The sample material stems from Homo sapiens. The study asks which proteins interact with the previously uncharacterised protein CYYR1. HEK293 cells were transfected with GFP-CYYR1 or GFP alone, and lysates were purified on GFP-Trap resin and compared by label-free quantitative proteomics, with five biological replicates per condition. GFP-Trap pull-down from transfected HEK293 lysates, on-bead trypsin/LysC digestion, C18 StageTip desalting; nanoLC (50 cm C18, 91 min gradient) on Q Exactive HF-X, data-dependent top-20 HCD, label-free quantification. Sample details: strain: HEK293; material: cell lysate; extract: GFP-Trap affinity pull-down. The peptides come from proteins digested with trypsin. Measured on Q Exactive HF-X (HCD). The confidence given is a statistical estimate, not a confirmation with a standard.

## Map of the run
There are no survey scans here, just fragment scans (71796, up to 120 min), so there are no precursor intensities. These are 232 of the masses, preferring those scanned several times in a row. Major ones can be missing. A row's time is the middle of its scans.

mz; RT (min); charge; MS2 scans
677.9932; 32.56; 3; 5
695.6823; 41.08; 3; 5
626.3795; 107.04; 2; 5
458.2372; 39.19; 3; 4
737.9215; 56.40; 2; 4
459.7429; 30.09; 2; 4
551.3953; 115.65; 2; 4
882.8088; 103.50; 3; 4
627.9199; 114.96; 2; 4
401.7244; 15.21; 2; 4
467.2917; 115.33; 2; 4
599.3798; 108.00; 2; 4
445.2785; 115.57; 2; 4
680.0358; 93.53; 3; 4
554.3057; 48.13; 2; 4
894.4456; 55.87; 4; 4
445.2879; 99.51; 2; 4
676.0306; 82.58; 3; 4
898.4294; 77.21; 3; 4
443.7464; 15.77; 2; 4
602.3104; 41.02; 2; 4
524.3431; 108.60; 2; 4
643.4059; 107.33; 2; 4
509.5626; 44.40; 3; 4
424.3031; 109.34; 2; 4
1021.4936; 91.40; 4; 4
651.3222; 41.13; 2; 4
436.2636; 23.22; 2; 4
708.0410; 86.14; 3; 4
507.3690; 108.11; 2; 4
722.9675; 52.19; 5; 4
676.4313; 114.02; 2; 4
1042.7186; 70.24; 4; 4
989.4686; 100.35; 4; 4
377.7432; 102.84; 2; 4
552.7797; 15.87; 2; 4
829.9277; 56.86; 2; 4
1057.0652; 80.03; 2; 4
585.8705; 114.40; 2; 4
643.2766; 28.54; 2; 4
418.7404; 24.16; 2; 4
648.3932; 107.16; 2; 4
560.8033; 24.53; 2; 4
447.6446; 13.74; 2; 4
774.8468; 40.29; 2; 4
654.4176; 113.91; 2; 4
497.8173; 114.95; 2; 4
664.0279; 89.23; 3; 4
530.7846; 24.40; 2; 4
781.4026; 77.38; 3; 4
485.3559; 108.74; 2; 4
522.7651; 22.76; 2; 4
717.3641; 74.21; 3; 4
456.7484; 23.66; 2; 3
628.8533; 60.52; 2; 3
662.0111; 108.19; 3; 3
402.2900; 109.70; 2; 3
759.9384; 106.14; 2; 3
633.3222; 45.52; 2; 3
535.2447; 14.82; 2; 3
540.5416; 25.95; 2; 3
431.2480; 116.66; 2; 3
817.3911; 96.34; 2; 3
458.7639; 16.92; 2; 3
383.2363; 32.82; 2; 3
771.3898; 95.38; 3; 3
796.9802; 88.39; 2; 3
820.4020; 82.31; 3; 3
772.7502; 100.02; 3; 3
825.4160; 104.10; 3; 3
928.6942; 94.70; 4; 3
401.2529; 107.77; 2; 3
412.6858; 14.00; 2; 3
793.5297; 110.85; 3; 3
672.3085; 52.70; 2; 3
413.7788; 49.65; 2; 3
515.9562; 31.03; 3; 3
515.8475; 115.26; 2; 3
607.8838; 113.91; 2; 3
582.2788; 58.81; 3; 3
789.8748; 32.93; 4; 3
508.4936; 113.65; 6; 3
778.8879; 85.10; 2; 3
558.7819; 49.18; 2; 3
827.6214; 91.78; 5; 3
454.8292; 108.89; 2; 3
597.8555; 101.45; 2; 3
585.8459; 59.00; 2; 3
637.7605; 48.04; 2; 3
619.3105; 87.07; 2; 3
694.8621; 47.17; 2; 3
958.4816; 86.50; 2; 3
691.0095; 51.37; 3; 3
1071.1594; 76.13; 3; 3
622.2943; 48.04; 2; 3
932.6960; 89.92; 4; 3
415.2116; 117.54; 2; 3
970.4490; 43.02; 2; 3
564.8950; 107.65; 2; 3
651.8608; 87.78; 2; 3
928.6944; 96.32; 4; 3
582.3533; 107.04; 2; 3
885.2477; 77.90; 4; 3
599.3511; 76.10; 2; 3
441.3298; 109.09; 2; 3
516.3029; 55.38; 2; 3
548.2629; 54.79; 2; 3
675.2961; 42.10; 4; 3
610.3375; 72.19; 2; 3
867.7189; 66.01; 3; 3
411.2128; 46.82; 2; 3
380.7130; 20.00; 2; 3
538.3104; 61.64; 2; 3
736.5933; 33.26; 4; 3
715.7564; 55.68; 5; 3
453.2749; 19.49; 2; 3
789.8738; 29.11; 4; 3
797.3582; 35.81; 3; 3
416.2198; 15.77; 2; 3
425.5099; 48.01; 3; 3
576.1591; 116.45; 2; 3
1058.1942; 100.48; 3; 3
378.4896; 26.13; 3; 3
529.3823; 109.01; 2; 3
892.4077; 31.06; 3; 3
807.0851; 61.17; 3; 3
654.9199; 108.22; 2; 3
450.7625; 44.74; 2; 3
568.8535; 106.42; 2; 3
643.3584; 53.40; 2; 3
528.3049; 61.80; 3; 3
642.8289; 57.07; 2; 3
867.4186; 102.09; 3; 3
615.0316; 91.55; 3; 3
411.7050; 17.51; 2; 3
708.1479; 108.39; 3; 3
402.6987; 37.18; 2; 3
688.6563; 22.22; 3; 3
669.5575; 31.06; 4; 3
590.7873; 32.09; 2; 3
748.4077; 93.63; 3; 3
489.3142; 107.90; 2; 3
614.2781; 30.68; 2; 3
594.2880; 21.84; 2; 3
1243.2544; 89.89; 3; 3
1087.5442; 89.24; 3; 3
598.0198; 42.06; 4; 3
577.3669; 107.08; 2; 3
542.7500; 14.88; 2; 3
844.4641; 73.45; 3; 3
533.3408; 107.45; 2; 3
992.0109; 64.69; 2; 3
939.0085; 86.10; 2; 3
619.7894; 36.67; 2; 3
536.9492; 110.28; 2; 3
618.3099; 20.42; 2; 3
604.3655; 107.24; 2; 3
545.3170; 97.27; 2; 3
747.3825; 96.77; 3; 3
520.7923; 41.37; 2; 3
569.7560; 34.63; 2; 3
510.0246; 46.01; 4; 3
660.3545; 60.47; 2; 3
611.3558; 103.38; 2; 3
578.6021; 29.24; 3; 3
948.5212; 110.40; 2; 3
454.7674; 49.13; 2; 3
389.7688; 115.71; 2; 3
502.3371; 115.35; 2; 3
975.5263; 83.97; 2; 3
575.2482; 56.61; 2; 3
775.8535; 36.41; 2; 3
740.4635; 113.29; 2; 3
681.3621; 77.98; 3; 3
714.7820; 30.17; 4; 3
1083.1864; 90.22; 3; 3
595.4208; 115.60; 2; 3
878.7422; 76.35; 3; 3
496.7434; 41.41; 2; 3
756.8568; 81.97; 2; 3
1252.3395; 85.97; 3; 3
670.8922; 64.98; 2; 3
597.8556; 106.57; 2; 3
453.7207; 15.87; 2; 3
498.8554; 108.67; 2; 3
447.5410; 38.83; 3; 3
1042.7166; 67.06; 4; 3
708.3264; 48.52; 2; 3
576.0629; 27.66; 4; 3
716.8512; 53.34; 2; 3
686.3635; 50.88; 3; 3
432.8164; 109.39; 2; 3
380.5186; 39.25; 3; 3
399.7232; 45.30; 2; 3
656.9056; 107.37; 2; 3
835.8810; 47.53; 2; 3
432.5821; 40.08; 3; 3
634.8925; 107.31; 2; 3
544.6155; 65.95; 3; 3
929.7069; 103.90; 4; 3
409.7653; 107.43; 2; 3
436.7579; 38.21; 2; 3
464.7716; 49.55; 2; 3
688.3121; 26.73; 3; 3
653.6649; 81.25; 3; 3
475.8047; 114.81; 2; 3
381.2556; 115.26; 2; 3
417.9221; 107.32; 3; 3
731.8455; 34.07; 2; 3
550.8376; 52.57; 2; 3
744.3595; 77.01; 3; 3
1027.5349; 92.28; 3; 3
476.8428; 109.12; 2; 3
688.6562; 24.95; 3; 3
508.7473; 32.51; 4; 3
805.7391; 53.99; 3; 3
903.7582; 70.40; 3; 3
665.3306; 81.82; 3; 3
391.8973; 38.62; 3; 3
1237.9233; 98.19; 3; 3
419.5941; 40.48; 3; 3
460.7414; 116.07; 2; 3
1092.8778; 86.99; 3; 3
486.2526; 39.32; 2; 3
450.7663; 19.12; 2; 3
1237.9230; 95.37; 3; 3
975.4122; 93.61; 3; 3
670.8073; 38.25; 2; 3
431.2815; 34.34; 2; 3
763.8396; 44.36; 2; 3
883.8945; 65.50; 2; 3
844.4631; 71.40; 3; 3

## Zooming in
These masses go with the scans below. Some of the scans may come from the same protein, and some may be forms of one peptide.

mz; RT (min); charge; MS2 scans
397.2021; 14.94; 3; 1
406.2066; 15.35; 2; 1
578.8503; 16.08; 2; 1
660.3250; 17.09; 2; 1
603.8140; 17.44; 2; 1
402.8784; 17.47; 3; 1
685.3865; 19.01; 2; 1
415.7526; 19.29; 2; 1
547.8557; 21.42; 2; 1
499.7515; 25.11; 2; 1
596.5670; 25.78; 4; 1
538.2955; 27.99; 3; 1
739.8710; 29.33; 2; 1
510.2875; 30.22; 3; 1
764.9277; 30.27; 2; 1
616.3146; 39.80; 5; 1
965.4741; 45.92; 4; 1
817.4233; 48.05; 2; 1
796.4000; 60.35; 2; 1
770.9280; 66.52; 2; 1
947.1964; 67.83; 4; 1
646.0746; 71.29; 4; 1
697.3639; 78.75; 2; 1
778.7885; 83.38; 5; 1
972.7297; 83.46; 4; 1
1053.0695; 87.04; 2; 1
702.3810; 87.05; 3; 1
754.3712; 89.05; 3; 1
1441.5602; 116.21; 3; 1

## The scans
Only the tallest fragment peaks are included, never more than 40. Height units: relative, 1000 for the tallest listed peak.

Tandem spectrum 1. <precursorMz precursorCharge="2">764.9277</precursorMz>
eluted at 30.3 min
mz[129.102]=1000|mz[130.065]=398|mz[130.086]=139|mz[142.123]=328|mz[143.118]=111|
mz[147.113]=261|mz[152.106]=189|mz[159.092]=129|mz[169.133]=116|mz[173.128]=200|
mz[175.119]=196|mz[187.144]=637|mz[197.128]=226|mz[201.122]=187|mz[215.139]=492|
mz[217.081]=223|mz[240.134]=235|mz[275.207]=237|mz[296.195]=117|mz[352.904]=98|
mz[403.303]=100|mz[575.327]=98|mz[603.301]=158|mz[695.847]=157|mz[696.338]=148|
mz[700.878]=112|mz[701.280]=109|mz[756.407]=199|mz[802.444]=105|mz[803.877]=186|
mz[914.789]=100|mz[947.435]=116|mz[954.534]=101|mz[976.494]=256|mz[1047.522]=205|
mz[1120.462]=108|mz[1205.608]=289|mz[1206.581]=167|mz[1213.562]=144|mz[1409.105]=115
Interpreted peaks:
y1-H2O 129.10
y1-NH3 130.09
y1 147.11
imm(W) 159.09
b2-H2O 240.13
y2 275.21
y4 575.33
y11 2+ 700.88
p-NH3 2+ 756.41
y6 802.44
b8 954.53
Best match: KEEQVIQVWNKK
ID confidence: highly likely
Other possibilities: none close

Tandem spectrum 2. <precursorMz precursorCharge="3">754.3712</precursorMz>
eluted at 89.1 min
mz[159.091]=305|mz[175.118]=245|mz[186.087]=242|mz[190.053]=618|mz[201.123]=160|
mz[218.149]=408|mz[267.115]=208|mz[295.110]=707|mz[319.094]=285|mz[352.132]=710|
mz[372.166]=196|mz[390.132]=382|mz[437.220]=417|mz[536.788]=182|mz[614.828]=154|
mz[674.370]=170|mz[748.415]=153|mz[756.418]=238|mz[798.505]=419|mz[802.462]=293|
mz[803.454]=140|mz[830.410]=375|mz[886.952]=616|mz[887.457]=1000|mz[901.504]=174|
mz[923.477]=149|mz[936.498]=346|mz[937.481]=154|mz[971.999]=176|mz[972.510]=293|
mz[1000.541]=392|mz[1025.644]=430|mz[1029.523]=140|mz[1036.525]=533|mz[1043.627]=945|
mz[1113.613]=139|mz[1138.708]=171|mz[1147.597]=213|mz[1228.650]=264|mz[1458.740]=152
Interpreted peaks:
y1 175.12
b1 190.05
b2 319.09
b3 390.13
y8 2+ 536.79
y13 2+ 830.41
y14 2+ 886.95
y14 2+ isotope 887.46
y16 2+ 972.00
y17 2+ 1036.53
Best match: [+42.0106]-M[+15.9949]EAVLTEELDEEEQLLRR
ID confidence: highly likely
Other possibilities: none close

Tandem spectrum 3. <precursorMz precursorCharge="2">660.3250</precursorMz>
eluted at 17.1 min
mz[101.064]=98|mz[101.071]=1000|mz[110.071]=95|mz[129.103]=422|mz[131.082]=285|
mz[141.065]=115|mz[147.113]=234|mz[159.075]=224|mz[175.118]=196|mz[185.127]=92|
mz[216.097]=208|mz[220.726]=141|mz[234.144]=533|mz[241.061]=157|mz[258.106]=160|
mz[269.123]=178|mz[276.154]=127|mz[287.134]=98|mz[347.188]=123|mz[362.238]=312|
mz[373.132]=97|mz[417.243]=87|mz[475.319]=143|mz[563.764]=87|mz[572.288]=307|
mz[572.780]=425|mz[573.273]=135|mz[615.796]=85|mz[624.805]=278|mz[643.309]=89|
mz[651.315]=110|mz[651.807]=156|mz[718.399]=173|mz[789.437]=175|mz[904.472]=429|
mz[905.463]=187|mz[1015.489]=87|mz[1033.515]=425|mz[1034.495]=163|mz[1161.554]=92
Interpreted peaks:
imm(Q) 101.07
y1-H2O 129.10
a2 131.08
b2-H2O 141.07
y1 147.11
b2 159.08
internal SQ 216.10
y2 234.14
internal QE 258.11
b3-H2O 269.12
b3 287.13
y3 362.24
internal QED 373.13
y4 475.32
y10-H2O 2+ 572.29
y10-NH3 2+ 572.78
y11-H2O 2+ 615.80
y11 2+ 624.81
p-H2O 2+ 651.32
p-NH3 2+ 651.81
y6 718.40
y7 789.44
y8 904.47
y9-H2O 1015.49
y9 1033.52
y10 1161.55
Best match: ASQEDANEIKSK
ID confidence: almost certain
Other possibilities: none close

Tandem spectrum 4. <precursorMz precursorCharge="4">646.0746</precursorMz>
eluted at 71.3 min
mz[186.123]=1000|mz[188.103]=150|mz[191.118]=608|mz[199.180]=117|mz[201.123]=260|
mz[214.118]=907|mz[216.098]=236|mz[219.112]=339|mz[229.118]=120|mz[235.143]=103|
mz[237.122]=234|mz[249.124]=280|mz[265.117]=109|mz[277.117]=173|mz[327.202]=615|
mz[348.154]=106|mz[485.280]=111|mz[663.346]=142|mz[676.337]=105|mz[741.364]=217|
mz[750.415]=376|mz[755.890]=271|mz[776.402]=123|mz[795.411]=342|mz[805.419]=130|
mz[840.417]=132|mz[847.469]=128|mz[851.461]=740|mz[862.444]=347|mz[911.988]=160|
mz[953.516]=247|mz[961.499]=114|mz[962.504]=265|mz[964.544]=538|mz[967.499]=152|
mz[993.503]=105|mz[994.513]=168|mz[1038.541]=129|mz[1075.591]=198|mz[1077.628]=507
Interpreted peaks:
y3 2+ 188.10
a2 191.12
b2 219.11
b3 348.15
y7 741.36
y14 2+ 755.89
y15 2+ 805.42
y8 840.42
y16 2+ 862.44
y17 2+ 911.99
y9 953.52
y18 2+ 993.50
Best match: AFEFTYVNVYGTHVLVSAAHEAR
ID confidence: almost certain
Other possibilities: none close
Probable co-eluting peptide: NVLLTGATGFLGK, 2+, precursor 645.87. Ions: b2 214.12, b3 327.20, y8 750.42, y9 851.46, y10 964.54, y11 1077.63

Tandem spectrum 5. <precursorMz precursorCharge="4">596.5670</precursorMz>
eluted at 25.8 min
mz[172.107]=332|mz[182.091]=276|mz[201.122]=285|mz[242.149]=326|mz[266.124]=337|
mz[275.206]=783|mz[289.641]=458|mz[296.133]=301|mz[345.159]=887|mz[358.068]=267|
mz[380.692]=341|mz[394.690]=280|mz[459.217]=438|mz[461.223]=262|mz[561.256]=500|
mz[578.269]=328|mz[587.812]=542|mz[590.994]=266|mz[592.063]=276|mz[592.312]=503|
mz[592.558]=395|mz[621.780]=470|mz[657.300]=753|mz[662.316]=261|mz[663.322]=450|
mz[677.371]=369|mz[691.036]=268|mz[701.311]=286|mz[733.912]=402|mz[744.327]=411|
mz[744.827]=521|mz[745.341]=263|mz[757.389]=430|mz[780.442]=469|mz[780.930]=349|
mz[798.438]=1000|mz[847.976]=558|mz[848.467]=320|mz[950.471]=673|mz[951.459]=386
Interpreted peaks:
y2 275.21
b3 296.13
b6 2+ 345.16
b7 2+ 394.69
b8 2+ 459.22
b5 561.26
p-H2O 4+ 592.06
p-NH3 4+ 592.31
p-NH3 4+ isotope 592.56
y11 2+ 677.37
y12 2+ 733.91
y13 2+ 798.44
y14 2+ 847.98
Best match: GTHQHQVELIERDEVSLHKK
ID confidence: highly likely
Other possibilities: none close

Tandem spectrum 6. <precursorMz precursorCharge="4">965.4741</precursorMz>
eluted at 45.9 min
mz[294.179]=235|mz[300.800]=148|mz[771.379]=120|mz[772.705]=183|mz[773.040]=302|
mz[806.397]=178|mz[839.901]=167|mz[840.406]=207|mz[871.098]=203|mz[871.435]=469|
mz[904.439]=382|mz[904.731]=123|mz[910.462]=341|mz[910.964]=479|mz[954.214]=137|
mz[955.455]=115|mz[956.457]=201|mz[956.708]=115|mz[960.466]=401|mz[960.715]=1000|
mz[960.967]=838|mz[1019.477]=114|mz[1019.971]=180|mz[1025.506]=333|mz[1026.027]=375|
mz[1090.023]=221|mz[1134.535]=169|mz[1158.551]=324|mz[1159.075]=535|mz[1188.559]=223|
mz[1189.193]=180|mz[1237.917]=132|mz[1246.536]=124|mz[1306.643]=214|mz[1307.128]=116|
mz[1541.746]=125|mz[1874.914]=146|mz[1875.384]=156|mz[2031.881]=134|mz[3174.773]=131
Interpreted peaks:
y2 294.18
b14 2+ 771.38
y21 3+ 772.71
y21 3+ isotope 773.04
b15 2+ 839.90
b15 2+ isotope 840.41
y24 3+ 871.10
y24 3+ isotope 871.44
b16 2+ 904.44
y17 2+ 910.46
y17 2+ isotope 910.96
p-H2O 4+ 960.47
p-NH3 4+ 960.72
p-NH3 4+ isotope 960.97
b18 2+ 1019.48
b18 2+ isotope 1019.97
y19 2+ 1025.51
y20 2+ 1090.02
y21 2+ 1158.55
b33 3+ 1188.56
b11 1246.54
b14 1541.75
Best match: QDSNRSEKEATPVVHETEPESGSQPRPAVLSGYFK via the M+2 peak
ID confidence: about even
Other possibilities: none close

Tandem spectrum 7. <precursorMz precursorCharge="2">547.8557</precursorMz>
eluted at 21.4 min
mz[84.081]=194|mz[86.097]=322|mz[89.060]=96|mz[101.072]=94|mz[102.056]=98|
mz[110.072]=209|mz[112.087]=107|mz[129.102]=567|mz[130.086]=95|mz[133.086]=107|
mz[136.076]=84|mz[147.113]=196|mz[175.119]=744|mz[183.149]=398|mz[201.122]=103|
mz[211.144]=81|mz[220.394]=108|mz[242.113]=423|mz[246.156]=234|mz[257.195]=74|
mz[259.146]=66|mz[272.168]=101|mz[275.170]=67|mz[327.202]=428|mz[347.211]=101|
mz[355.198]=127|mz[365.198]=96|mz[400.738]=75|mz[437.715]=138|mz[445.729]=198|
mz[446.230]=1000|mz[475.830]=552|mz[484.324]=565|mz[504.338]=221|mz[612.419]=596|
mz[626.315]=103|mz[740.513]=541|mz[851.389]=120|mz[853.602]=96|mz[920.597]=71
Interpreted peaks:
imm(K-NH3) 84.08
imm(L/I) 86.10
imm(R-NH3) 112.09
y1 175.12
internal PI-CO 183.15
internal PI 211.14
b3 242.11
internal KK 257.20
a4 327.20
b4 355.20
y8 2+ 475.83
y4 484.32
y9 2+ 504.34
y5 612.42
y6 740.51
y7 853.60
b9 920.60
Best match: SGPIKKPVLR
ID confidence: almost certain
Other possibilities: none close

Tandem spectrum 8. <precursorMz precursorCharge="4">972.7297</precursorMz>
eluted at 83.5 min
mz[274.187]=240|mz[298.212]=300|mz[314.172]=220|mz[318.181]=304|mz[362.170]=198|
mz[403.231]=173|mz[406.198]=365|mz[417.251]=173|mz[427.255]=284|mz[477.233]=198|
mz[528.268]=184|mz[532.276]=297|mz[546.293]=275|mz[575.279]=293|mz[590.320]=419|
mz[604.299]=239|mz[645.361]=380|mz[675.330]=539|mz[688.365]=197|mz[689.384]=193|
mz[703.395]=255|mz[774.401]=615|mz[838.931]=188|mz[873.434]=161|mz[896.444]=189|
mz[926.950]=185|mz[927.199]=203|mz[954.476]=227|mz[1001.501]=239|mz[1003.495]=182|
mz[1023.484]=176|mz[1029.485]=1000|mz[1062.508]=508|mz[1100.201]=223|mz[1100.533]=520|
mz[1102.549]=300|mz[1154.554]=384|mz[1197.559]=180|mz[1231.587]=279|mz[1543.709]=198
Interpreted peaks: nothing assigned
Best match: unidentified

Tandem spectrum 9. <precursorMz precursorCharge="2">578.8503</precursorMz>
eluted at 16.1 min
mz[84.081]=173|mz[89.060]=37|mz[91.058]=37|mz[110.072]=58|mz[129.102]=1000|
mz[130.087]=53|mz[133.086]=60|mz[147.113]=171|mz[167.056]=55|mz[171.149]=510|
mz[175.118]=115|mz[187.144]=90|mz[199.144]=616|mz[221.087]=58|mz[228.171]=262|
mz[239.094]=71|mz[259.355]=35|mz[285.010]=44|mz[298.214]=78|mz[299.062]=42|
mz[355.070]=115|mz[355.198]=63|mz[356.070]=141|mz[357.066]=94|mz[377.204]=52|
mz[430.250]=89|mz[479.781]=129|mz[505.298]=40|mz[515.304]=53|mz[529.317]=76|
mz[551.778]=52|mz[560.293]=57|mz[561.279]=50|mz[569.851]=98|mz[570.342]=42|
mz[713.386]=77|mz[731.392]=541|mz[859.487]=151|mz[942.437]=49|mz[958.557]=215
Interpreted peaks:
imm(K-NH3) 84.08
y1-H2O 129.10
y1-NH3 130.09
y1 147.11
a2 171.15
b2 199.14
internal VK 228.17
b3 298.21
internal KPE 355.20
y3 377.20
y7 2+ 430.25
y8 2+ 479.78
y4 505.30
y9 2+ 529.32
p-H2O 2+ 569.85
p-NH3 2+ 570.34
y6-H2O 713.39
y6 731.39
y7 859.49
y8 958.56
Best match: VVVKPEKTEK
ID confidence: almost certain
Other possibilities: none close

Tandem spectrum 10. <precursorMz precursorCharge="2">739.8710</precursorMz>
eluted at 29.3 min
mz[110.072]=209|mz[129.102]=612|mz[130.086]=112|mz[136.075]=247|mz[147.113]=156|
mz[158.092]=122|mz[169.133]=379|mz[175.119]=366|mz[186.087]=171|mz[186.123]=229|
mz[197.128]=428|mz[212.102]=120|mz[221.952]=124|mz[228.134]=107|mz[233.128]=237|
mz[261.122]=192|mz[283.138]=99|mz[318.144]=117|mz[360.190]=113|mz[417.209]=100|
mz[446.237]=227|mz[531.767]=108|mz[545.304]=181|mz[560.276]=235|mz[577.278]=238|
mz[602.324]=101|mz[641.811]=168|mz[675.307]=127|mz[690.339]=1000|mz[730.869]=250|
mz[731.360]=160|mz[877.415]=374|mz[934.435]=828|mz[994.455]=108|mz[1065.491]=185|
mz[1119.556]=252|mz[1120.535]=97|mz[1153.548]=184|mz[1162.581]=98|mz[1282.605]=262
Interpreted peaks:
imm(Y) 136.08
y1-NH3 158.09
a2 169.13
y1 175.12
internal GK 186.12
b2 197.13
internal PY-CO 233.13
internal PY 261.12
internal PYG 318.14
b3 360.19
b4 417.21
internal PYGK 446.24
y9 2+ 531.77
b5 545.30
y10 2+ 560.28
b6 602.32
y11 2+ 641.81
y12 2+ 690.34
p-H2O 2+ 730.87
p-NH3 2+ 731.36
y7 877.42
y8 934.44
y10 1119.56
y11 1282.61
Best match: VPYGKGPSFNQER
ID confidence: almost certain
Other possibilities: none close

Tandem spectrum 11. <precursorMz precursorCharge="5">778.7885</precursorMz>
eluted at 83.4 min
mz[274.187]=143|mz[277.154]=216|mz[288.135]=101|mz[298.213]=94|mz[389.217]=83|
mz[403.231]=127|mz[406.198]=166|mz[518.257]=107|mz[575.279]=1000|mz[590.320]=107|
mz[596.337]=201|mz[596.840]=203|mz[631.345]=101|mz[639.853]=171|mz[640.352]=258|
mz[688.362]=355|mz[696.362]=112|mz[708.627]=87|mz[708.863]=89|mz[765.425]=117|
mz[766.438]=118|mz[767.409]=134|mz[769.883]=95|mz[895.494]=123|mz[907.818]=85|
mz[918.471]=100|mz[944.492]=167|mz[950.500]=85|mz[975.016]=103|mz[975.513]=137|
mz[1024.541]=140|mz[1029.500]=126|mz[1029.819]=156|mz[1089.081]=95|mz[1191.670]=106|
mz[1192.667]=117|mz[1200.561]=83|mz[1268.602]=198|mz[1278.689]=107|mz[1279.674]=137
Interpreted peaks:
y2 274.19
b3 298.21
y3 403.23
internal LEY 406.20
y4 518.26
y5 575.28
b5 590.32
y6 688.36
y13 2+ 708.86
y8 944.49
Best match: LALEYIVPCMNKHGICVVDDFLGKETGQQIGDEVR
ID confidence: highly likely
Other possibilities: none close

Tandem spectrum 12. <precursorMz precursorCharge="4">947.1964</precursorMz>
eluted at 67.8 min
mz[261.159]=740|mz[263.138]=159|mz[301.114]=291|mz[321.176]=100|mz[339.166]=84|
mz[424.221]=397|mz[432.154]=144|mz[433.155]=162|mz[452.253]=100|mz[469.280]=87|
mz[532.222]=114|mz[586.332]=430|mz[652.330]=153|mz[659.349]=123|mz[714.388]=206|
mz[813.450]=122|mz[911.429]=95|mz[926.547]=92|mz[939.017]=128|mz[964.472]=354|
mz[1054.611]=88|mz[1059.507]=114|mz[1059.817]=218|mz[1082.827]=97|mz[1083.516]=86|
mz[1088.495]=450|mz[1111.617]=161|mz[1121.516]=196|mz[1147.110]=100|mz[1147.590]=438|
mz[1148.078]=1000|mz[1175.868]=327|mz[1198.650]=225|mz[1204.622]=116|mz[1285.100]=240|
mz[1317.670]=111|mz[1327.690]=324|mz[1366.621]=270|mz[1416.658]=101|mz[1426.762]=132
Interpreted peaks:
b2 261.16
internal YV 263.14
y3 321.18
b3 424.22
internal STDE 433.16
y6 652.33
y12 2+ 659.35
y25 3+ 911.43
y9 964.47
b19 2+ 1083.52
y30 3+ 1088.50
y31 3+ 1121.52
y32 3+ 1175.87
y24 2+ 1285.10
y12 1317.67
y25 2+ 1366.62
Best match: FIYVSTDEVYGGSLDKEFDESSPKQPTNPYASSK
ID confidence: highly likely
Other possibilities: none close

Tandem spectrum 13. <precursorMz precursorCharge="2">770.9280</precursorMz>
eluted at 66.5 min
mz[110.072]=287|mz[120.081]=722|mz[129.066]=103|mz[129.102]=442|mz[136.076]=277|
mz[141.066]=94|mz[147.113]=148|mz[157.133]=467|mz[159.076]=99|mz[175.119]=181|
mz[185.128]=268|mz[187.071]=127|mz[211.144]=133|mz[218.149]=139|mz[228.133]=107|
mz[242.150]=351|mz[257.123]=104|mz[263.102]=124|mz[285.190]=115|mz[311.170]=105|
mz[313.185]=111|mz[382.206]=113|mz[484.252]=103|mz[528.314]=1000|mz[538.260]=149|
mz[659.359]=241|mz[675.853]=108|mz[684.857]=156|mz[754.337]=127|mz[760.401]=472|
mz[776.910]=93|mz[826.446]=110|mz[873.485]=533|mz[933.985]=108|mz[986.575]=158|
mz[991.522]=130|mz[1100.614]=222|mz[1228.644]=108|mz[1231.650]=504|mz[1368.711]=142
Interpreted peaks:
internal GA 129.07
y1-H2O 129.10
y1 147.11
a2 157.13
b2 185.13
y2 218.15
internal NL 228.13
b3 242.15
internal GAQ 257.12
a4 285.19
internal PGGV 311.17
b4 313.19
internal PGGVA 382.21
y6 528.31
b6-NH3 538.26
y7 659.36
y8 760.40
y9 873.49
y10 986.58
y11 1100.61
Best match: AIGAQNLLTMPGGVAK
ID confidence: almost certain
Other possibilities: none close

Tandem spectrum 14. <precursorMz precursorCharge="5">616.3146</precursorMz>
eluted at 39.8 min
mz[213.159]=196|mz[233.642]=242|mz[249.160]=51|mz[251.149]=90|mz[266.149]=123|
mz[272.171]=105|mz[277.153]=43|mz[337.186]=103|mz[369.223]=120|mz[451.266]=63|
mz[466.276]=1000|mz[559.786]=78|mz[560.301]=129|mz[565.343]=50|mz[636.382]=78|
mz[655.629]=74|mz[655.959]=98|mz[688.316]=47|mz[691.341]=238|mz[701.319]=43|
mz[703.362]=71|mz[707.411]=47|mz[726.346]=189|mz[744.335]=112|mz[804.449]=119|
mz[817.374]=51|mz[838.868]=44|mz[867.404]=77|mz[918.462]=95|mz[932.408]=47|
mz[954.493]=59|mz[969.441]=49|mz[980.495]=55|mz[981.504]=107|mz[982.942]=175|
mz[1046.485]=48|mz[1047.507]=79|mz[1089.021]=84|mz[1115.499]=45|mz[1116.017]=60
Interpreted peaks:
b2 213.16
y4 2+ 233.64
internal PAP 266.15
y2 272.17
internal APPA 337.19
y3 369.22
y9 2+ 451.27
y4 466.28
y5 565.34
y6 636.38
y7 707.41
b23 3+ 726.35
y20-H2O 2+ 954.49
b23 2+ 1089.02
Best match: LVCQGSEGALGHGVGPHQHSGPAPPAAVPPPR
ID confidence: highly likely
Other possibilities: none close

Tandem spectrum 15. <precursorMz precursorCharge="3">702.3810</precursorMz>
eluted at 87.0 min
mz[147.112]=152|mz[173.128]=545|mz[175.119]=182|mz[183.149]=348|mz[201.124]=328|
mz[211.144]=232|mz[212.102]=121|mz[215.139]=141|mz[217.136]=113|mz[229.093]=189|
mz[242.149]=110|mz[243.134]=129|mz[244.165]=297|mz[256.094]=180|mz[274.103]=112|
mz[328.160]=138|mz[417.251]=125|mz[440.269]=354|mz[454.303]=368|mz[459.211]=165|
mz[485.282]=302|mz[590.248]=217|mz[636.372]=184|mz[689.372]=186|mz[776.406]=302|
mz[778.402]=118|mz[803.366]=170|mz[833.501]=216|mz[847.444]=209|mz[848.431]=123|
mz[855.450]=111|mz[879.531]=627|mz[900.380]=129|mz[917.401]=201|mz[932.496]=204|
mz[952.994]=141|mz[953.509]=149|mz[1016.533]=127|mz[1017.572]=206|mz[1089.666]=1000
Interpreted peaks:
y1 147.11
y2 244.17
internal VNN 328.16
y8 2+ 440.27
y4 454.30
internal EDTL 459.21
b5 590.25
internal PLPNTL 636.37
b7 803.37
y8 879.53
b8-NH3 900.38
b8 917.40
y10 1089.67
Best match: MEDTLVNNVPLPNTLPLPK
ID confidence: highly likely
Other possibilities: none close

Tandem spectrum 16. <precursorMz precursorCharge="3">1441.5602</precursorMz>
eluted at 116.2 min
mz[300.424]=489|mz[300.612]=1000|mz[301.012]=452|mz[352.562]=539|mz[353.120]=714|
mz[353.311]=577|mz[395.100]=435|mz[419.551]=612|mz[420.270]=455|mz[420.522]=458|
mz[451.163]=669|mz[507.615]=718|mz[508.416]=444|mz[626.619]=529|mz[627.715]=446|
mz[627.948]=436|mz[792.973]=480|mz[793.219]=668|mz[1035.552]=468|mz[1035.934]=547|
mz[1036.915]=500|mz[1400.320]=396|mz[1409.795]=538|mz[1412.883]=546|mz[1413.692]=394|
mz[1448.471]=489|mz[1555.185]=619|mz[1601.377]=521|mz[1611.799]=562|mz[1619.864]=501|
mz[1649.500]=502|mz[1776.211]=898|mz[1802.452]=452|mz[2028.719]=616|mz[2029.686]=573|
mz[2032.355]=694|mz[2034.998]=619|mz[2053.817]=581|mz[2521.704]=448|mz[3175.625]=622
Interpreted peaks:
y36 2+ 2053.82
Best match: CLCYDGFM[+15.9949]ASMDMKTCIDVNECDLNSNICM[+15.9949]FGECENTK
ID confidence: less likely
Other possibilities: CLCYDGFMASM[+15.9949]DMKTCIDVNECDLNSNICM[+15.9949]FGECENTK [less likely]; CLCYDGFM[+15.9949]ASM[+15.9949]DMKTCIDVNECDLNSNICMFGECENTK [less likely]; CLCYDGFMASMDM[+15.9949]KTCIDVNECDLNSNICM[+15.9949]FGECENTK [less likely]

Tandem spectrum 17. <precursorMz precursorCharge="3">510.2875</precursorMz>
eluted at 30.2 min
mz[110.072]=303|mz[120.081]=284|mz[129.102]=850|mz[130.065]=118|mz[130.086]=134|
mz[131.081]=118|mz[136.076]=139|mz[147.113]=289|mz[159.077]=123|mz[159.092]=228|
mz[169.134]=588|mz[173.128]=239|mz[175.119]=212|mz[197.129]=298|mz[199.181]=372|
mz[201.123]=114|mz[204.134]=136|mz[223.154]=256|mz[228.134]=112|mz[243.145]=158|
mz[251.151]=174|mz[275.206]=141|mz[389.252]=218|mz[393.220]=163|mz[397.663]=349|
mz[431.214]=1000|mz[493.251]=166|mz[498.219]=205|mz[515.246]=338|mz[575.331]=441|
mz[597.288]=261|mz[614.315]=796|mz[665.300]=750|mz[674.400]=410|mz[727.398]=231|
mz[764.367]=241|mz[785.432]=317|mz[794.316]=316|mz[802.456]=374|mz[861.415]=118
Same neutral mass as scan 1, at another charge and at about the same time. Recurring here: that scan's y1, y2, y4 and y6.
Interpreted peaks:
y1-H2O 129.10
y1-NH3 130.09
y1 147.11
imm(W) 159.09
y2 275.21
y3 389.25
y6-NH3 2+ 393.22
b4-NH3 498.22
b4 515.25
y4 575.33
b5-NH3 597.29
b5 614.32
y5 674.40
b6 727.40
y6-NH3 785.43
y6 802.46
Best match: KEEQVIQVWNKK
ID confidence: almost certain
Other possibilities: none close

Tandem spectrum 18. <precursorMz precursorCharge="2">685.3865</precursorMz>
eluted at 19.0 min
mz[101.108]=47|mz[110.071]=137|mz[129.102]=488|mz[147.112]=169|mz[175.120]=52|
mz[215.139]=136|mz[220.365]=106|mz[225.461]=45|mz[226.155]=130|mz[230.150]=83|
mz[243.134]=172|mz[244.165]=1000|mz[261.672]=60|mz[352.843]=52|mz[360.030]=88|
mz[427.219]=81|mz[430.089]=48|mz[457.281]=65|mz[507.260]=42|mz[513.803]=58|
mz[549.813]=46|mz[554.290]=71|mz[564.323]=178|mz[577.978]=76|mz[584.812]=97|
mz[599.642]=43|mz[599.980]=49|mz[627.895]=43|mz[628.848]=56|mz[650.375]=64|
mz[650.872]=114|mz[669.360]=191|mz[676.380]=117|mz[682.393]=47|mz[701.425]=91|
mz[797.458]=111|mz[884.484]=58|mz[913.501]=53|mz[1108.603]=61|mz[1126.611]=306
Interpreted peaks:
imm(K) 101.11
y1-H2O 129.10
y1 147.11
a2 215.14
y2-H2O 226.16
internal TK 230.15
b2 243.13
y2 244.17
b4-H2O 427.22
y4 457.28
y9 2+ 513.80
y5-H2O 554.29
y10 2+ 564.32
y11 2+ 628.85
y6 669.36
p-H2O 2+ 676.38
b6 701.43
y7 797.46
b8 913.50
b10-H2O 1108.60
b10 1126.61
Best match: LETTKKPDNVPK
ID confidence: almost certain
Other possibilities: none close

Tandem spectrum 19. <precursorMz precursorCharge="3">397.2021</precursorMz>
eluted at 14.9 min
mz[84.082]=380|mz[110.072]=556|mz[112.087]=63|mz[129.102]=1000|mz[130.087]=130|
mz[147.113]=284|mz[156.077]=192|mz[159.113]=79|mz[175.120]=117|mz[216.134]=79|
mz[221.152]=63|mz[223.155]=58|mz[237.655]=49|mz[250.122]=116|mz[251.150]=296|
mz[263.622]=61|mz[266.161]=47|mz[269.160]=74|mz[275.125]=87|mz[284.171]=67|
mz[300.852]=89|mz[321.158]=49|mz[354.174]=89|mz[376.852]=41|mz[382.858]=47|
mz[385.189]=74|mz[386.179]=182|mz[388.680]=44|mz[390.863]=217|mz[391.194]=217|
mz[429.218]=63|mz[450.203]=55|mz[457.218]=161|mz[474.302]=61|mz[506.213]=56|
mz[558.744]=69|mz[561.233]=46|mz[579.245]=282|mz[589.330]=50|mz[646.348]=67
Interpreted peaks:
imm(K-NH3) 84.08
imm(R-NH3) 112.09
y1-H2O 129.10
y1-NH3 130.09
y1 147.11
y5 2+ 237.66
b5-H2O 2+ 263.62
b3 386.18
p-H2O 3+ 391.19
a4 429.22
b4 457.22
y5 474.30
y6 589.33
y7 646.35
Best match: RDNASGDAAKGK
ID confidence: almost certain
Other possibilities: none close

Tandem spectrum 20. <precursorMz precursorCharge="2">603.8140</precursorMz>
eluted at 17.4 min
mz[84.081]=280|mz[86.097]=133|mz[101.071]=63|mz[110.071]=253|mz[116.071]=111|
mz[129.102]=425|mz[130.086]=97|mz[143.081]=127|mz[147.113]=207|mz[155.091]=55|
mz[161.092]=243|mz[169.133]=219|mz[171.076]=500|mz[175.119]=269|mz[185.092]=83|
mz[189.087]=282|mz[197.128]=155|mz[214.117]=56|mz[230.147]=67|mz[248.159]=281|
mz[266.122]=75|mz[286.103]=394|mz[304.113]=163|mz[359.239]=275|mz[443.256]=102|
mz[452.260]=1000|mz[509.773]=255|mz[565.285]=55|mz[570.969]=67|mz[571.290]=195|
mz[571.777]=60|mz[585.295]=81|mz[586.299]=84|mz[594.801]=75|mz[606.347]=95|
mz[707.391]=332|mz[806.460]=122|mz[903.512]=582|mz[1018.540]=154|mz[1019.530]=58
Interpreted peaks:
imm(K-NH3) 84.08
y1-H2O 129.10
y1-NH3 130.09
y1 147.11
a2 161.09
internal PV-CO 169.13
b2-H2O 171.08
b2 189.09
internal PV 197.13
y2-H2O 230.15
y2 248.16
b3-H2O 286.10
b3 304.11
y8-H2O 2+ 443.26
y8 2+ 452.26
y9 2+ 509.77
y5 606.35
y6 707.39
y7 806.46
y8 903.51
y9 1018.54
Best match: STDPVTTKETK
ID confidence: almost certain
Other possibilities: none close

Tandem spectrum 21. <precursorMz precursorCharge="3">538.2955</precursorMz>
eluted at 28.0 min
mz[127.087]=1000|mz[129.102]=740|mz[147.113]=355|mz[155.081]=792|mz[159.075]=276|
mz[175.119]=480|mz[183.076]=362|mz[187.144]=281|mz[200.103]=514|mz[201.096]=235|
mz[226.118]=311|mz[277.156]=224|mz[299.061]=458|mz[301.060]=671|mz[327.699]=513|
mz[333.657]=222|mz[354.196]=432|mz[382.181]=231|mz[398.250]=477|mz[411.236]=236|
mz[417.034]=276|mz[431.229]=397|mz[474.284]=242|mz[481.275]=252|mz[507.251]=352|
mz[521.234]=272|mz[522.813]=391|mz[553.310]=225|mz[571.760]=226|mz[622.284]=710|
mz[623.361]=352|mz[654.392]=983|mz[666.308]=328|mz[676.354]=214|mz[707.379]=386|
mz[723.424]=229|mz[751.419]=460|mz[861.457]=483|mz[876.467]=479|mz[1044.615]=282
Interpreted peaks:
a2 127.09
y1-H2O 129.10
y1 147.11
b2 155.08
y6 2+ 327.70
internal PANK 411.24
y9 2+ 474.28
y10 2+ 522.81
y6 654.39
b7 666.31
b14-H2O 2+ 676.35
y10 1044.62
Best match: GPPTSEPPPVPANKPK
ID confidence: highly likely
Other possibilities: none close

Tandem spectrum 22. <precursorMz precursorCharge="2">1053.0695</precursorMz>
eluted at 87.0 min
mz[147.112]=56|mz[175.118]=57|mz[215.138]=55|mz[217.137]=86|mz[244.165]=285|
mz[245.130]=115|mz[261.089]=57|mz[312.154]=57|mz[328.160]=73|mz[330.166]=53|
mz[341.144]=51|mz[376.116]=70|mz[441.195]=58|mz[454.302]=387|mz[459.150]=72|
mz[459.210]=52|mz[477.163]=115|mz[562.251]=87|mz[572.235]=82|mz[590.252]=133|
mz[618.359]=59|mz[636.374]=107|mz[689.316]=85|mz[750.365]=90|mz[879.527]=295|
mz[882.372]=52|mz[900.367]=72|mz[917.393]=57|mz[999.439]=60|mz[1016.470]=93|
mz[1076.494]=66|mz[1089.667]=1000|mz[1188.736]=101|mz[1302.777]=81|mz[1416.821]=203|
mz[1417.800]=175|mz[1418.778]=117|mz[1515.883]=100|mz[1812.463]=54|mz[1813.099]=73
Same neutral mass as scan 15, at another charge and at about the same time. Recurring here: scan 15's b5, b8, y1, y2, y4, y8 and y10.
Interpreted peaks:
y1 147.11
internal TL 215.14
y2 244.17
b2 261.09
internal DTL-H2O 312.15
internal VNN 328.16
internal DTL 330.17
b3 376.12
y4 454.30
b4-H2O 459.15
internal EDTL 459.21
b4 477.16
a5 562.25
b5-H2O 572.24
b5 590.25
internal PLPNTL 636.37
b6 689.32
y8 879.53
b8-NH3 900.37
b8 917.39
b9-NH3 999.44
b9 1016.47
y10 1089.67
y11 1188.74
y12 1302.78
y13 1416.82
y14 1515.88
Best match: MEDTLVNNVPLPNTLPLPK
ID confidence: almost certain
Other possibilities: none close

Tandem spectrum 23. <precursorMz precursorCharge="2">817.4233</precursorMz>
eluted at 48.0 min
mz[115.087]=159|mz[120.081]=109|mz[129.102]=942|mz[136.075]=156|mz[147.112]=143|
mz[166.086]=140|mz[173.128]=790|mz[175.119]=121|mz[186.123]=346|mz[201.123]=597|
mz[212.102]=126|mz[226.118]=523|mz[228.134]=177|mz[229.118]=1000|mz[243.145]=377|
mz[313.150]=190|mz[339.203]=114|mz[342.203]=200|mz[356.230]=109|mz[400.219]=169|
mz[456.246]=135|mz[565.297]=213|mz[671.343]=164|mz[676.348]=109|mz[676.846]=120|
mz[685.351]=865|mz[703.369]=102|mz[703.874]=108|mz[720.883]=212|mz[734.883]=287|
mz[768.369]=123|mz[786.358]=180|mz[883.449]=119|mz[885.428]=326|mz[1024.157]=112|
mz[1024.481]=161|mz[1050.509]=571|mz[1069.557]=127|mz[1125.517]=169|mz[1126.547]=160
Interpreted peaks:
imm(F) 120.08
y1 166.09
internal GK 186.12
a2 201.12
internal LN 228.13
b2 229.12
internal NK 243.15
b3 342.20
internal LNK 356.23
internal VGKD 400.22
b4 456.25
y5 565.30
b13-H2O 2+ 676.35
b13-NH3 2+ 676.85
b13 2+ 685.35
y13 2+ 703.37
y13 2+ isotope 703.87
b14 2+ 734.88
b8 883.45
y10 1050.51
b10 1069.56
Best match: VELNKPSDSVGKDVF
ID confidence: almost certain
Other possibilities: none close

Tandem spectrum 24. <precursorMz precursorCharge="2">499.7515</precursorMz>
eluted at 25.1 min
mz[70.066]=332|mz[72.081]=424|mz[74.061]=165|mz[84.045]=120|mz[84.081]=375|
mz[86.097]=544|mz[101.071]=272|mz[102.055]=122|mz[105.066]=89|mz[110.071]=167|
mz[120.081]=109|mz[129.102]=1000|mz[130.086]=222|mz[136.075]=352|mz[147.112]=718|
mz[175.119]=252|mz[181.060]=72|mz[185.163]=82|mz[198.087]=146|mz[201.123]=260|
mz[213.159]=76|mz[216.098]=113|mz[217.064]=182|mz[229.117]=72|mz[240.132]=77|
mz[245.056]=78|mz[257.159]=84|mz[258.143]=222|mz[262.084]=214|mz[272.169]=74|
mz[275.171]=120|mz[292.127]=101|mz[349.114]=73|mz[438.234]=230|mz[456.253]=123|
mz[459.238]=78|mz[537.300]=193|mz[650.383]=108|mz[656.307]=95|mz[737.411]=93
Interpreted peaks:
imm(V) 72.08
imm(Q-NH3) 84.05
imm(K-NH3) 84.08
imm(L/I) 86.10
imm(Q) 101.07
y1-H2O 129.10
y1-NH3 130.09
imm(Y) 136.08
y1 147.11
internal IV-CO 185.16
b2-CH4SO 198.09
internal SI 201.12
internal IV 213.16
b2-NH3 245.06
y2-H2O 257.16
y2-NH3 258.14
b2 262.08
y2 275.17
internal YQ 292.13
b3 349.11
y3 438.23
y4 537.30
y5 650.38
y6 737.41
Best match: M[+15.9949]NSIVYQK
ID confidence: almost certain
Other possibilities: none close

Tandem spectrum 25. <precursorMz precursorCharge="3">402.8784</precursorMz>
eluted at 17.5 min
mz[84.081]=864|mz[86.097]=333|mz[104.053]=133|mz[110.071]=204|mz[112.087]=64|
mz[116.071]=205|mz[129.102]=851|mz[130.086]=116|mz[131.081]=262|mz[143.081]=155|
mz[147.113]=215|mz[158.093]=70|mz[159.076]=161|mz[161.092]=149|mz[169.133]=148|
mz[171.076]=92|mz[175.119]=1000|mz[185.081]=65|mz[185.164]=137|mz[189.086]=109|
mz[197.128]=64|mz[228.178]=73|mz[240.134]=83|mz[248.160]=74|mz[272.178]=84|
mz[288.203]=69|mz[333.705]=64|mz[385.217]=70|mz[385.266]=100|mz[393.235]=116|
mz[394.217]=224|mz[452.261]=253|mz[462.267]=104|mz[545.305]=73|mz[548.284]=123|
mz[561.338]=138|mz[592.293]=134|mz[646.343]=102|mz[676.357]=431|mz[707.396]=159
The same neutral mass as scan 20, in a different charge state and at about the same time. Shared peaks include scan 20's b2, y1, y2, y6 and y8 2+.
Interpreted peaks:
imm(K-NH3) 84.08
y2-NH3 2+ 116.07
y1-H2O 129.10
y1-NH3 130.09
y1 147.11
a2 161.09
b2-H2O 171.08
b2 189.09
y2 248.16
y8 2+ 452.26
y6 707.40
Best match: STDPVTTKETK
ID confidence: almost certain
Other possibilities: none close

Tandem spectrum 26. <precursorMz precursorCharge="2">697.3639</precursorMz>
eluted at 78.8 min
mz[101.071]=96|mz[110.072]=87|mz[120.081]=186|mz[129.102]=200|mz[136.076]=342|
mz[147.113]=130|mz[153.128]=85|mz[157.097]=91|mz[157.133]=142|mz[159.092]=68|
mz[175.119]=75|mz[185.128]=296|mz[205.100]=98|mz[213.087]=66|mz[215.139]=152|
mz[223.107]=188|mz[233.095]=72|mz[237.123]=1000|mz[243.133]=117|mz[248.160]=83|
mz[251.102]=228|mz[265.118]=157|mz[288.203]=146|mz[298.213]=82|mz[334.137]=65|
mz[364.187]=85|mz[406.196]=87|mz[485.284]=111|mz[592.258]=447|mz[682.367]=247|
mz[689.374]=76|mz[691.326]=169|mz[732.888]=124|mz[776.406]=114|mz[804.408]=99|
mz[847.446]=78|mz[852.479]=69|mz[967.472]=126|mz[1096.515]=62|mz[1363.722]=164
Interpreted peaks:
y1-H2O 129.10
imm(Y) 136.08
y1 147.11
a2 157.13
b2 185.13
b3 298.21
internal LEY 406.20
y5 592.26
y6 691.33
y7 804.41
y8 967.47
y9 1096.52
Best match: LALEYIVPCMNK
ID confidence: almost certain
Other possibilities: none close

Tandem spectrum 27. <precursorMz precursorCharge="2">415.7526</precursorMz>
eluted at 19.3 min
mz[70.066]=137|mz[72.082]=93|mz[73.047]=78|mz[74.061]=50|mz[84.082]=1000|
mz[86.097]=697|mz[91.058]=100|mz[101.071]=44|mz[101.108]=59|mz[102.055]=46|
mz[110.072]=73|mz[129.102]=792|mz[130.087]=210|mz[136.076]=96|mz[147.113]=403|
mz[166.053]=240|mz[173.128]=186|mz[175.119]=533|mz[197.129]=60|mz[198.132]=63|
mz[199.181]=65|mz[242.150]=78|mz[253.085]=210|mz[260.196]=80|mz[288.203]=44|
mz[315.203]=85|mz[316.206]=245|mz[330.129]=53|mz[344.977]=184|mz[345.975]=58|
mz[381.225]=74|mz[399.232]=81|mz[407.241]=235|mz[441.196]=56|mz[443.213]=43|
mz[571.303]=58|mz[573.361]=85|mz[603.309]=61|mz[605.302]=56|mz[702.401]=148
Interpreted peaks:
imm(K-NH3) 84.08
imm(L/I) 86.10
a1 101.11
imm(E) 102.06
y1-H2O 129.10
y1-NH3 130.09
y1 147.11
y2 260.20
internal EAE 330.13
p-NH3 2+ 407.24
b4-NH3 441.20
internal EAEI 443.21
b5 571.30
y5 573.36
y6 702.40
Best match: KEAEIIK
ID confidence: highly likely
Other possibilities: KAEEILK [less likely]

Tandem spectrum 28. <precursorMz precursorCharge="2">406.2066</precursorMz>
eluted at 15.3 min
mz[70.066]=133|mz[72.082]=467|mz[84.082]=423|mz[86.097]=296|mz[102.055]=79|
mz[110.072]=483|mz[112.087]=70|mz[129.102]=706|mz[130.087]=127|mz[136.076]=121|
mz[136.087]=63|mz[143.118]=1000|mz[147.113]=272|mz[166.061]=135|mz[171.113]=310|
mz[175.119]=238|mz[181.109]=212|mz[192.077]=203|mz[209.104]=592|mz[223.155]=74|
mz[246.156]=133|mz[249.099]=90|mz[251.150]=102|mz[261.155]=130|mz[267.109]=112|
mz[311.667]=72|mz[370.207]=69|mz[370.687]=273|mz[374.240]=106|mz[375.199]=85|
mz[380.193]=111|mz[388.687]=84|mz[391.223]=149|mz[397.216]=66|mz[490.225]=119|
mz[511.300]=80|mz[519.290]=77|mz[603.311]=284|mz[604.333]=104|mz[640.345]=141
Interpreted peaks:
imm(L/I) 86.10
imm(E) 102.06
imm(H) 110.07
imm(R-NH3) 112.09
y1 175.12
a2 181.11
b2 209.10
y2 246.16
y6 2+ 370.69
y3 375.20
y4 490.23
y5 603.31
Best match: AHLDEAR
ID confidence: almost certain
Other possibilities: none close

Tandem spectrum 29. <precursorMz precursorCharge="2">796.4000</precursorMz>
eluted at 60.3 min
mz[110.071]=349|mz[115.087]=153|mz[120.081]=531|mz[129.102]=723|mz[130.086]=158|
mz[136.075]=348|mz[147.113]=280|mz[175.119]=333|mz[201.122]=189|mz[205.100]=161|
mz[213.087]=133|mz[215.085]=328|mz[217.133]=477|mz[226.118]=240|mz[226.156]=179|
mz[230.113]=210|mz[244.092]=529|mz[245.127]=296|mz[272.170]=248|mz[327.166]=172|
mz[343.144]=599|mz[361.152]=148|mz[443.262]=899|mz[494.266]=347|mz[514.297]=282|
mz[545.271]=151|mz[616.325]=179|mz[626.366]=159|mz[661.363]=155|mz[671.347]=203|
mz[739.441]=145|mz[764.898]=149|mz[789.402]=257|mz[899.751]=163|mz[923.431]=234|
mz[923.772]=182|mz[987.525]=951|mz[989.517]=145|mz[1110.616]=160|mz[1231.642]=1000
Interpreted peaks:
imm(F) 120.08
y1-H2O 129.10
y1-NH3 130.09
y1 147.11
y2-NH3 201.12
a2 205.10
b2-H2O 215.09
internal PF-CO 217.13
internal QP 226.12
internal TQ 230.11
internal PF 245.13
internal TQP 327.17
b3-H2O 343.14
b3 361.15
y4 443.26
y9 2+ 494.27
y5 514.30
internal PTQFA 545.27
y11 2+ 616.33
y6 661.36
y12-H2O 2+ 671.35
y9 987.53
y11 1231.64
Best match: MTQPFPTQFAPQAK
ID confidence: highly likely
Other possibilities: none close

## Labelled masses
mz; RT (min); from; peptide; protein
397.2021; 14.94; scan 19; RDNASGDAAKGK; EGLN1
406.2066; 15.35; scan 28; AHLDEAR; RNF20
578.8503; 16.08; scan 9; VVVKPEKTEK; PRRC2C
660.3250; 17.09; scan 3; ASQEDANEIKSK; RNF20
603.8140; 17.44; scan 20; STDPVTTKETK; PRRC2C
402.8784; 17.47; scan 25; STDPVTTKETK; PRRC2C
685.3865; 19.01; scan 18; LETTKKPDNVPK; RNF20
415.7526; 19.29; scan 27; KEAEIIK; RNF20
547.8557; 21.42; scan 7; SGPIKKPVLR; PRRC2C
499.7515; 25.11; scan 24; M[+15.9949]NSIVYQK; PRRC2C
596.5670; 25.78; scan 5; GTHQHQVELIERDEVSLHKK; RNF20
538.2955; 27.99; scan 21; GPPTSEPPPVPANKPK; SH3BP2
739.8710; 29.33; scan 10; VPYGKGPSFNQER; PRRC2C
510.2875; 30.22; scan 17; KEEQVIQVWNKK; PRRC2C
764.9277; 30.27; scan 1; KEEQVIQVWNKK; PRRC2C
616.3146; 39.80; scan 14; LVCQGSEGALGHGVGPHQHSGPAPPAAVPPPR; EGLN1
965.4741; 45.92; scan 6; QDSNRSEKEATPVVHETEPESGSQPRPAVLSGYFK via the M+2 peak (uncertain); PRRC2C, if the peptide is right
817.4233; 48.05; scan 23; VELNKPSDSVGKDVF; EGLN1
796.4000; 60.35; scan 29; MTQPFPTQFAPQAK; a variant or close relative of PRRC2C
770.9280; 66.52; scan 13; AIGAQNLLTMPGGVAK; SH3BP2
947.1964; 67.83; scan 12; FIYVSTDEVYGGSLDKEFDESSPKQPTNPYASSK; TGDS
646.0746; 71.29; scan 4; AFEFTYVNVYGTHVLVSAAHEAR; TGDS
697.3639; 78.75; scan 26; LALEYIVPCMNK; EGLN1
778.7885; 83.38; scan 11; LALEYIVPCMNKHGICVVDDFLGKETGQQIGDEVR; EGLN1
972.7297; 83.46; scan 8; unknown; -
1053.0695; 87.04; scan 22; MEDTLVNNVPLPNTLPLPK; PRRC2C
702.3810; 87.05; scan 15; MEDTLVNNVPLPNTLPLPK; PRRC2C
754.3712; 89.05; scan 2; [+42.0106]-M[+15.9949]EAVLTEELDEEEQLLRR; OTUD6B
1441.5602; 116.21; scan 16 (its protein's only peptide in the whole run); CLCYDGFM[+15.9949]ASMDMKTCIDVNECDLNSNICM[+15.9949]FGECENTK (only a guess); FBN2, if the peptide is right (rests on one peptide)

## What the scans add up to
- Scans 1, 7, 9, 10, 15, 17, 20, 22, 24, 25 and 29: 8 peptides of Protein PRRC2C (PRRC2C, Q9Y520) or of its close relatives. Scan 6 may belong here too.
- Scans 3, 5, 18, 27 and 28: 5 peptides of E3 ubiquitin-protein ligase BRE1A (RNF20, Q5VTR2). These scans cover residues 400-406, 414-433, 552-563, 621-627 and 893-904 of its 975 residues.
- Scans 4 and 12: 2 peptides of dTDP-D-glucose 4,6-dehydratase (TGDS, O95455). These scans cover residues 111-133 and 137-170 of its 350 residues.
- Scans 11, 14, 19, 23 and 26: 5 peptides of Egl nine homolog 1 (EGLN1, Q9GZT9). These scans cover residues 56-87, 100-111, 193-227 and 412-426 of its 426 residues.
- Scans 13 and 21: 2 peptides of SH3 domain-binding protein 2 (SH3BP2, P78314). These scans cover residues 14-29 and 343-358 of its 561 residues.